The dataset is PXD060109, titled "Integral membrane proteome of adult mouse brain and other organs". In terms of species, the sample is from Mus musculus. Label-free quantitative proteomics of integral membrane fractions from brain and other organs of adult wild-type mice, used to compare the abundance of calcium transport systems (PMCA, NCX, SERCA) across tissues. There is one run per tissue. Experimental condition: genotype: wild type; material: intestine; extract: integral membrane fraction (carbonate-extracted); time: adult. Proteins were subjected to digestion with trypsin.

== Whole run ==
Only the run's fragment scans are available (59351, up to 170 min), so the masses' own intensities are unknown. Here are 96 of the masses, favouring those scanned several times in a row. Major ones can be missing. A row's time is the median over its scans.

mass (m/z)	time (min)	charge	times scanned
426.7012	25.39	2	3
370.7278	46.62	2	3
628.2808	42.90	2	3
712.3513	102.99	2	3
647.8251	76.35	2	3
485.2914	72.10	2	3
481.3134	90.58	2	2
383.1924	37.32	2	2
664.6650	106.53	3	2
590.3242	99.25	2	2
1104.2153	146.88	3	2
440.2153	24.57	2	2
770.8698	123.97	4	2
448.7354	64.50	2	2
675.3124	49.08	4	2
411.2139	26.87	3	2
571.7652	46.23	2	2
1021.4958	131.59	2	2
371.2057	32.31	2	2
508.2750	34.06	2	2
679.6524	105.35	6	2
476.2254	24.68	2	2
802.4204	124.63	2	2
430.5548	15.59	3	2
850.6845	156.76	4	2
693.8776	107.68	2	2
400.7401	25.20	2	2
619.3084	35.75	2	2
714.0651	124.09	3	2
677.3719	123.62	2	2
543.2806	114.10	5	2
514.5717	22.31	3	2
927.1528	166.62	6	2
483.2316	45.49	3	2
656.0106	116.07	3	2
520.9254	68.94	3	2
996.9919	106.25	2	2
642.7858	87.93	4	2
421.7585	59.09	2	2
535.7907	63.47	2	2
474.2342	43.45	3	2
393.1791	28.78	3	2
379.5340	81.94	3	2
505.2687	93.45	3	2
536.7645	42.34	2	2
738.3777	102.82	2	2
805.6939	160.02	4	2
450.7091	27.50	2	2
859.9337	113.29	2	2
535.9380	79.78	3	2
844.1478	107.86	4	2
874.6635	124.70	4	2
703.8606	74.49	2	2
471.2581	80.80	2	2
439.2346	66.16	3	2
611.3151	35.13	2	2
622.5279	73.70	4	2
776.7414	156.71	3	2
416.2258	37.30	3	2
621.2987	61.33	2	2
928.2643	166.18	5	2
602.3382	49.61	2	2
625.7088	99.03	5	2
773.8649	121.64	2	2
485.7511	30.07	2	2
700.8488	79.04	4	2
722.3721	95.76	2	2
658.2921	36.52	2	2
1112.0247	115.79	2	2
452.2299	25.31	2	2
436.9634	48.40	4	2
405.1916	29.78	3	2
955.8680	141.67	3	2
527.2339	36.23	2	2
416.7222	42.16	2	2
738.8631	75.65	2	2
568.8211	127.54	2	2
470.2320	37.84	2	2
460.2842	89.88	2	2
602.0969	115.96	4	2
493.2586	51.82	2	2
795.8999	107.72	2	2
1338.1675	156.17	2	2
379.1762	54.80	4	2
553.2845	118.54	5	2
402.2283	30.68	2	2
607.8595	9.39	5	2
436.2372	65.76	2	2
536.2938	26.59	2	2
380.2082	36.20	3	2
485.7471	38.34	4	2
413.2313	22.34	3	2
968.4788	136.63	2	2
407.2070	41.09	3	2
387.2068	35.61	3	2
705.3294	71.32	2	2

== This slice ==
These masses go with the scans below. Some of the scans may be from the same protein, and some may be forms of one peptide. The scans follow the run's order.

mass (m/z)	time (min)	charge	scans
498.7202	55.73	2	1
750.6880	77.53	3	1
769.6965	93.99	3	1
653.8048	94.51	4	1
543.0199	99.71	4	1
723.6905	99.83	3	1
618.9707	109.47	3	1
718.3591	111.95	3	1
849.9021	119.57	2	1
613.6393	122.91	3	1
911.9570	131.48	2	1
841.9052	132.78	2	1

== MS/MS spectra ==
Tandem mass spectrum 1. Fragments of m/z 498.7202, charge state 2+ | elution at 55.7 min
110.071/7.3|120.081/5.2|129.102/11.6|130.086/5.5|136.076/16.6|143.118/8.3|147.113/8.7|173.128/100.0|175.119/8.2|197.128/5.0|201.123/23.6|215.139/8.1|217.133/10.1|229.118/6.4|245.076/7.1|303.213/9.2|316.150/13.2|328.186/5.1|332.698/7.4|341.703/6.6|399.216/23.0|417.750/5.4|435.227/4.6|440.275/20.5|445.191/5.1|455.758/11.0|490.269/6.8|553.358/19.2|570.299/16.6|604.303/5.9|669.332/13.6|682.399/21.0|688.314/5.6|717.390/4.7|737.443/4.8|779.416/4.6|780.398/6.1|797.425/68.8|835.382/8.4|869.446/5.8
Rank 1: PFDDDLM(ox)K, tentative, 40%
Protein: Long-chain-fatty-acid--CoA ligase 5 (Acsl5, Q8JZR0), if the peptide is right
Explained peaks: y1 = 147.113; y1-H2O = 129.102; y1-NH3 = 130.086; y6-CH4SO = 688.314; y7-CH4SO = 835.382; a2 = 217.133; immonium F = 120.081

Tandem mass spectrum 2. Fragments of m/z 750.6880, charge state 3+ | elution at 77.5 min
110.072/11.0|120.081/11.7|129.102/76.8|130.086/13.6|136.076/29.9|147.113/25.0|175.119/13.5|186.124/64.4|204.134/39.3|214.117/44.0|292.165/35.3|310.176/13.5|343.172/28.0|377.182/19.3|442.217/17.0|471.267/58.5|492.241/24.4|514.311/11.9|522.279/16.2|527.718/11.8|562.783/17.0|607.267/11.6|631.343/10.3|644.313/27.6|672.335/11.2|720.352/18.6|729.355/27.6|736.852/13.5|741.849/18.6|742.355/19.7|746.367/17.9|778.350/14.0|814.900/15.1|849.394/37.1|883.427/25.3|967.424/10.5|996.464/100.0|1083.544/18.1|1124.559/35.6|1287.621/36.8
Rank 1: RGEKC(triox)GVEM(ox)LSLHDAENIGK, good, 90%
Protein: Long-chain-fatty-acid--CoA ligase 5 (Acsl5, Q8JZR0)
Explained peaks: y1 = 147.113; y2 = 204.134; y6 = 631.343; y7 = 746.367; y8 = 883.427; y8^2 = 442.217; y10 = 1083.544; y12^2 = 672.335; y13^2 = 736.852; y15^2 = 814.900; b3 = 343.172; b4 = 471.267; b7 = 778.350; b9^2 = 527.718; b17^2 = 967.424; y1-H2O = 129.102; y1-NH3 = 130.086; y2-H2O = 186.124; p-CH4SO^3 = 729.355; immonium H = 110.072

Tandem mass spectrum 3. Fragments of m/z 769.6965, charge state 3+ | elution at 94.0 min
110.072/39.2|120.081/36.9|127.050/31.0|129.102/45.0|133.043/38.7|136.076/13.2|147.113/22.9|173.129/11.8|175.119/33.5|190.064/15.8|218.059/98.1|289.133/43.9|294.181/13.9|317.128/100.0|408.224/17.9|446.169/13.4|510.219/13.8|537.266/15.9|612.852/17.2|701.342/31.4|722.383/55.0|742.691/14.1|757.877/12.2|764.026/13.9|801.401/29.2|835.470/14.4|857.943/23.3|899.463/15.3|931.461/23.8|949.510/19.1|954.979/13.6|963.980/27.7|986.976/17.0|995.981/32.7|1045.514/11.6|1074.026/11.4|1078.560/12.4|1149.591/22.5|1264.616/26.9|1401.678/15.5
Rank 1: C(cam)GVEM(ox)LSLHDAENIGKENFK, firm, 99%
Protein: Long-chain-fatty-acid--CoA ligase 5 (Acsl5, Q8JZR0)
Explained peaks: y1 = 147.113; y2 = 294.181; y3 = 408.224; y4 = 537.266; y6 = 722.383; y7 = 835.470; y8 = 949.510; y9 = 1078.560; y10 = 1149.591; y11 = 1264.616; y12 = 1401.678; y12^2 = 701.342; y13^2 = 757.877; y14^2 = 801.401; y15^2 = 857.943; y16^2 = 931.461; y17^2 = 995.981; y18^2 = 1045.514; y19^2 = 1074.026; b2 = 218.059; b3 = 317.128; b4 = 446.169; y1-H2O = 129.102; y16-CH4SO^2 = 899.463; y17-CH4SO^2 = 963.980; y17-H2O^2 = 986.976; a1 = 133.043; a2 = 190.064; a3 = 289.133; p-NH3^3 = 764.026; immonium H = 110.072; immonium F = 120.081

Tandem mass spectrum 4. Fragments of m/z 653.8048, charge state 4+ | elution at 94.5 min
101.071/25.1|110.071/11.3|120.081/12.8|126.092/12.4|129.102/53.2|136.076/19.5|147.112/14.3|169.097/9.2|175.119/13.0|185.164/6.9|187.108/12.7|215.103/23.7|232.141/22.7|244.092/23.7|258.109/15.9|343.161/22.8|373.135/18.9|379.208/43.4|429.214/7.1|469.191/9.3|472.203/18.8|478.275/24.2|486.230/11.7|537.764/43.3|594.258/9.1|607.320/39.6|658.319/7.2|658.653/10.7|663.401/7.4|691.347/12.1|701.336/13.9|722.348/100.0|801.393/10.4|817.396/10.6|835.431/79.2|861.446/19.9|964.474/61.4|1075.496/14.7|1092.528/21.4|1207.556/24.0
Rank 1: GEKC(triox)GVEM(ox)LSLHDAENIGKENFK, speculative, 35%
Protein: Long-chain-fatty-acid--CoA ligase 5 (Acsl5, Q8JZR0), if the peptide is right
Explained peaks: y1 = 147.112; y12^2 = 701.336; y14^2 = 801.393; y1-H2O = 129.102; immonium H = 110.071; immonium F = 120.081

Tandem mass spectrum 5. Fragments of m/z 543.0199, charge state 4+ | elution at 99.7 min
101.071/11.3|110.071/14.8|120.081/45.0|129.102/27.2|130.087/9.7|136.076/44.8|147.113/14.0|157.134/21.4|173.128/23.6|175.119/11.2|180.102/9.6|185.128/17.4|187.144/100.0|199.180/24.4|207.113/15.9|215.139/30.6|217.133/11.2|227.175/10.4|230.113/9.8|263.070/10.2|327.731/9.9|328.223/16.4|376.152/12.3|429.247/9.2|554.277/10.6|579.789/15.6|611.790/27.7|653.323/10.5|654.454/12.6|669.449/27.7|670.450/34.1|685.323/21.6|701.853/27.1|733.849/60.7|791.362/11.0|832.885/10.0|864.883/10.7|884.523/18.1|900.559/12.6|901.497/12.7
Rank 1: TIILM(ox)DPFDDDLM(ox)KRGEK, firm, 99%
Protein: Long-chain-fatty-acid--CoA ligase 5 (Acsl5, Q8JZR0)
Explained peaks: y1 = 147.113; y9^2 = 554.277; y10^2 = 611.790; y11^2 = 685.323; y12^2 = 733.849; y13^2 = 791.362; y14^2 = 864.883; b2 = 215.139; b3 = 328.223; y1-H2O = 129.102; y1-NH3 = 130.087; y10-CH4SO^2 = 579.789; y11-CH4SO^2 = 653.323; y12-CH4SO^2 = 701.853; y14-CH4SO^2 = 832.885; a2 = 187.144; int II-CO = 199.180; int II = 227.175; int M(ox)D = 263.070; int LM(ox)D = 376.152; immonium F = 120.081

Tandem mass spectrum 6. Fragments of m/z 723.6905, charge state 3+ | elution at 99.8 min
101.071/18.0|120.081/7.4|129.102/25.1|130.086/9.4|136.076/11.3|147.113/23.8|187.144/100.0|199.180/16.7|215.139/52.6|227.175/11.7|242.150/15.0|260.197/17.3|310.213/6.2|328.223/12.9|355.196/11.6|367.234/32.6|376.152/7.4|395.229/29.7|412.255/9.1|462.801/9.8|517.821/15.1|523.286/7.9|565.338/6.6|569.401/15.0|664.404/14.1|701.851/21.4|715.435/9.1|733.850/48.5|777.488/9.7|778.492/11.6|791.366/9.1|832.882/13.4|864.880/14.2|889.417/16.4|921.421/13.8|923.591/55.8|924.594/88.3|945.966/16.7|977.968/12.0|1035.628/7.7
Same neutral mass as scan 5, in a different charge state and at about the same time. Recurring here: scan 5's b2, b3, y1, y12^2, y13^2 and y14^2.
Rank 1: TIILM(ox)DPFDDDLM(ox)KRGEK, good, 90%
Protein: Long-chain-fatty-acid--CoA ligase 5 (Acsl5, Q8JZR0)
Explained peaks: y1 = 147.113; y12^2 = 733.850; y13^2 = 791.366; y14^2 = 864.880; y15^2 = 921.421; y16^2 = 977.968; b2 = 215.139; b3 = 328.223; y1-H2O = 129.102; y1-NH3 = 130.086; y12-CH4SO^2 = 701.851; y14-CH4SO^2 = 832.882; y16-CH4SO^2 = 945.966; b3-H2O = 310.213; a2 = 187.144; int LM(ox)D = 376.152; immonium F = 120.081

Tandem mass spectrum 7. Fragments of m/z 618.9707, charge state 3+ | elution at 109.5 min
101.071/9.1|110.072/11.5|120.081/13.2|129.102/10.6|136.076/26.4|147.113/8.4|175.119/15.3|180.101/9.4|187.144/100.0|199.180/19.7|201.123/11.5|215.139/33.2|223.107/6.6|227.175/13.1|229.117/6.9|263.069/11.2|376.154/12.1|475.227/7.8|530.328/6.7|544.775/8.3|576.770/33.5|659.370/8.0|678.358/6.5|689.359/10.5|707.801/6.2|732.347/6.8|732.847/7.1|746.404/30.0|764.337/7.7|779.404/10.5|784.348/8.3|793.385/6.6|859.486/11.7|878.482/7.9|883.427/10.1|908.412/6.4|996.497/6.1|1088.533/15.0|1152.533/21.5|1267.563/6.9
Against scan 6, the neutral mass is about 314.16 Da lighter. Recurring here: scan 6's b2. Moved by the same mass, divided by the ion's charge: scan 6's y12^2 to 576.770 (y9^2 here), y14^2 to 707.801 (y11^2 here), y15^2 to 764.337 (y12^2 here).
Rank 1: TIILM(ox)DPFDDDLM(ox)KR, firm, 99%
Protein: Long-chain-fatty-acid--CoA ligase 5 (Acsl5, Q8JZR0)
Explained peaks: y1 = 175.119; y5 = 678.358; y6 = 793.385; y7 = 908.412; y9 = 1152.533; y9^2 = 576.770; y10 = 1267.563; y11^2 = 707.801; y12^2 = 764.337; b2 = 215.139; y9-CH4SO = 1088.533; y9-CH4SO^2 = 544.775; y12-CH4SO^2 = 732.347; a2 = 187.144; int II-CO = 199.180; int DL-CO = 201.123; int II = 227.175; int DL = 229.117; int M(ox)D = 263.069; int LM(ox)D = 376.154; immonium F = 120.081; y12-CH4SO^2 13C = 732.847

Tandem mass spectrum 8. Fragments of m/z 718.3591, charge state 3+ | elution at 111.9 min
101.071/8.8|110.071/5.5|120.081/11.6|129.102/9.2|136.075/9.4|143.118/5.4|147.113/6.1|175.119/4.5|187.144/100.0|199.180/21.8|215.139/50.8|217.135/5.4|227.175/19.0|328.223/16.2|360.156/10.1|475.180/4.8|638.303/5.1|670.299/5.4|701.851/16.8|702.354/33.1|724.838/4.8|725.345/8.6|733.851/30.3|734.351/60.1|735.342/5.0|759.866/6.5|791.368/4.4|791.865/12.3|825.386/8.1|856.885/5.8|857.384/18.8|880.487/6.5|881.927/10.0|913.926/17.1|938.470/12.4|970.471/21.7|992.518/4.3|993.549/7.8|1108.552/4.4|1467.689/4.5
Against scan 6, the neutral mass is about 15.99 Da lighter. Shared peaks include that scan's b2, b3, y1, y12^2 and y13^2. Shifted by that mass, divided by the ion's charge: that scan's y14^2 to 856.885.
Rank 1: TIILMDPFDDDLM(ox)KRGEK, good, 90%
Protein: Long-chain-fatty-acid--CoA ligase 5 (Acsl5, Q8JZR0)
Explained peaks: y1 = 147.113; y8 = 992.518; y12^2 = 733.851; y13^2 = 791.368; y14^2 = 856.885; b2 = 215.139; b3 = 328.223; y1-H2O = 129.102; y12-CH4SO^2 = 701.851; y12-NH3^2 = 725.345; a2 = 187.144; int II-CO = 199.180; int II = 227.175; int LMD = 360.156; int DPFD = 475.180; immonium F = 120.081

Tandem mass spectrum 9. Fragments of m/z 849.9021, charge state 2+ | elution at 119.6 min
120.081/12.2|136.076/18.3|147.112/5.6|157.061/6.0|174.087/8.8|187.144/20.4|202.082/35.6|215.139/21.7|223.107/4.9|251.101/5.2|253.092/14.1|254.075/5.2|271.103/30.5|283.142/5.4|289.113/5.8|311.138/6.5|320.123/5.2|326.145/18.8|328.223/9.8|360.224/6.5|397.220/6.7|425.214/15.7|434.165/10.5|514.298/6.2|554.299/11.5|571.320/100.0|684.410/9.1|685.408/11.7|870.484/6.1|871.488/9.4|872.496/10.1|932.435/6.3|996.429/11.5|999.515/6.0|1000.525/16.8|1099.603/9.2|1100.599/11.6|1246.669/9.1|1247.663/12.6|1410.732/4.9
Against scan 8, this peptide measures about 454.27 Da lighter. Recurring here: scan 8's b2, b3 and y1.
Rank 1: TIILM(ox)DPFDDDLM(ox)K, good, 90%
Protein: Long-chain-fatty-acid--CoA ligase 5 (Acsl5, Q8JZR0)
Explained peaks: y1 = 147.112; y8 = 996.429; b2 = 215.139; b3 = 328.223; y8-CH4SO = 932.435; a2 = 187.144; immonium F = 120.081
Probably co-isolated: NSSYFVEWIPNNVK, charge 2, m/z 848.92; its peaks: b2 = 202.082; b3 = 289.113; y3 = 360.224; y5 = 571.320; y7 = 870.484

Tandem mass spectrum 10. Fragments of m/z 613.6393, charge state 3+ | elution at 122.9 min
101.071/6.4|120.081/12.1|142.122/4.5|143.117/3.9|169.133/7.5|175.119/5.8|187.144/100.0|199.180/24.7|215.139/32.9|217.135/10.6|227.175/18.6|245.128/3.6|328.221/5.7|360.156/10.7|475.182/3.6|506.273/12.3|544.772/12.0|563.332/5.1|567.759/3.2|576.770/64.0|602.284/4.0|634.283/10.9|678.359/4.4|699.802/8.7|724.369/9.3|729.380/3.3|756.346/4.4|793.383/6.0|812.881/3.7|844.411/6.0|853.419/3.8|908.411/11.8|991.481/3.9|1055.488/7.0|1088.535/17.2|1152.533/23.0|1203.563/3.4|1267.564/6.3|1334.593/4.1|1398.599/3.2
Compared with scan 7, the neutral mass is about 15.99 Da lighter. Recurring here: scan 7's b2, y1, y5, y6, y7, y9, y9^2 and y10. Moved by the same mass, divided by the ion's charge: scan 7's y11^2 to 699.802, y12^2 to 756.346.
Rank 1: TIILMDPFDDDLM(ox)KR, firm, 99%
Protein: Long-chain-fatty-acid--CoA ligase 5 (Acsl5, Q8JZR0)
Explained peaks: y1 = 175.119; y4 = 563.332; y5 = 678.359; y6 = 793.383; y7 = 908.411; y8 = 1055.488; y9 = 1152.533; y9^2 = 576.770; y10 = 1267.564; y10^2 = 634.283; y11 = 1398.599; y11^2 = 699.802; y12^2 = 756.346; y13^2 = 812.881; b2 = 215.139; b3 = 328.221; y7-CH4SO = 844.411; y8-CH4SO = 991.481; y9-CH4SO = 1088.535; y9-CH4SO^2 = 544.772; y9-H2O^2 = 567.759; y10-CH4SO = 1203.563; y10-CH4SO^2 = 602.284; y11-CH4SO = 1334.593; a2 = 187.144; int II-CO = 199.180; int PF-CO = 217.135; int II = 227.175; int PF = 245.128; int LMD = 360.156; int DPFD = 475.182; immonium F = 120.081

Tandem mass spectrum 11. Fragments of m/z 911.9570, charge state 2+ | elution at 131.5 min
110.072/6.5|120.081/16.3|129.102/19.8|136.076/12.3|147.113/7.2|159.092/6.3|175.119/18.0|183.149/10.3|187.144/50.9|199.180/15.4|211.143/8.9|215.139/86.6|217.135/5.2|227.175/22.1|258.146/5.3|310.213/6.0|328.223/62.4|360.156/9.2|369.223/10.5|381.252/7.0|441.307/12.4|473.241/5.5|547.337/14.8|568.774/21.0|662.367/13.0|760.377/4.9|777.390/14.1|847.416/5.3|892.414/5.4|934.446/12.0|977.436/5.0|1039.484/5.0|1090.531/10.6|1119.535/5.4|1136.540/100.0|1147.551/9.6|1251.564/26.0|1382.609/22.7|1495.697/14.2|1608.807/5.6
Compared with scan 10, the neutral mass is about 16.00 Da lighter. Shared peaks include that scan's b2, b3 and y1. Moved by the same mass: scan 10's y4 to 547.337, y5 to 662.367, y6 to 777.390, y7 to 892.414, y8 to 1039.484.
Rank 1: TIILMDPFDDDLMKR, firm, 99%
Protein: Long-chain-fatty-acid--CoA ligase 5 (Acsl5, Q8JZR0)
Explained peaks: y1 = 175.119; y4 = 547.337; y5 = 662.367; y6 = 777.390; y7 = 892.414; y8 = 1039.484; y9 = 1136.540; y9^2 = 568.774; y10 = 1251.564; y11 = 1382.609; y12 = 1495.697; b2 = 215.139; b3 = 328.223; b4 = 441.307; b3-H2O = 310.213; a2 = 187.144; int II-CO = 199.180; int II = 227.175; int LMD = 360.156; int ILMD = 473.241; immonium F = 120.081

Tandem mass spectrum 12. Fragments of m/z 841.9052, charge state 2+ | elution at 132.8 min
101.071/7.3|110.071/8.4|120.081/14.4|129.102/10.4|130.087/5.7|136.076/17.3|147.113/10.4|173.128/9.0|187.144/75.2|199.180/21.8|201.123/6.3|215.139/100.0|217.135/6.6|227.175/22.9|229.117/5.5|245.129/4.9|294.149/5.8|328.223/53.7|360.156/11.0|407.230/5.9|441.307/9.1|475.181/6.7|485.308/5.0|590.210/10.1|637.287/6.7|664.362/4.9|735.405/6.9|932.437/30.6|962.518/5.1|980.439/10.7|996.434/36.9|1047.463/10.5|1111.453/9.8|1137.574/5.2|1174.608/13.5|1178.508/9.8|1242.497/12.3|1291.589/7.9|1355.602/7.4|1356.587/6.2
Compared with scan 9, the neutral mass is about 15.99 Da lighter. Recurring here: that scan's b2, b3, y1 and y8.
Rank 1: TIILMDPFDDDLM(ox)K, firm, 99%
Protein: Long-chain-fatty-acid--CoA ligase 5 (Acsl5, Q8JZR0)
Explained peaks: y1 = 147.113; y2 = 294.149; y3 = 407.230; y5 = 637.287; y8 = 996.434; y9 = 1111.453; y10 = 1242.497; y11 = 1355.602; b2 = 215.139; b3 = 328.223; b4 = 441.307; y1-H2O = 129.102; y1-NH3 = 130.087; y8-CH4SO = 932.437; y9-CH4SO = 1047.463; y10-CH4SO = 1178.508; y11-CH4SO = 1291.589; a2 = 187.144; int II-CO = 199.180; int DL-CO = 201.123; int PF-CO = 217.135; int II = 227.175; int DL = 229.117; int PF = 245.129; int LMD = 360.156; int DPFD = 475.181; int PFDDD = 590.210; immonium F = 120.081

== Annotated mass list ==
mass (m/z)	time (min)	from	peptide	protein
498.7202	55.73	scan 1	PFDDDLM(ox)K (only a guess)	Acsl5, if the peptide is right
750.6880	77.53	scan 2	RGEKC(triox)GVEM(ox)LSLHDAENIGK	Acsl5
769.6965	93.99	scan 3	C(cam)GVEM(ox)LSLHDAENIGKENFK	Acsl5
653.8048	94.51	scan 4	GEKC(triox)GVEM(ox)LSLHDAENIGKENFK (only a guess)	Acsl5, if the peptide is right
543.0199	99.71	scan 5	TIILM(ox)DPFDDDLM(ox)KRGEK	Acsl5
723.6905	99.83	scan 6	TIILM(ox)DPFDDDLM(ox)KRGEK	Acsl5
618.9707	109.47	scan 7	TIILM(ox)DPFDDDLM(ox)KR	Acsl5
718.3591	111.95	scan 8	TIILMDPFDDDLM(ox)KRGEK	Acsl5
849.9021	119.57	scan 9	TIILM(ox)DPFDDDLM(ox)K	Acsl5
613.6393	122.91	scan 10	TIILMDPFDDDLM(ox)KR	Acsl5
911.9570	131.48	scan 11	TIILMDPFDDDLMKR	Acsl5
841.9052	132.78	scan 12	TIILMDPFDDDLM(ox)K	Acsl5

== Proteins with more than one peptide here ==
- Scans 2, 3, 5, 6, 7, 8, 9, 10, 11 and 12: 5 peptides of Long-chain-fatty-acid--CoA ligase 5 (Acsl5, Q8JZR0). These scans cover residues 208-245 of its 683 residues. Scans 1 and 4 may belong here too.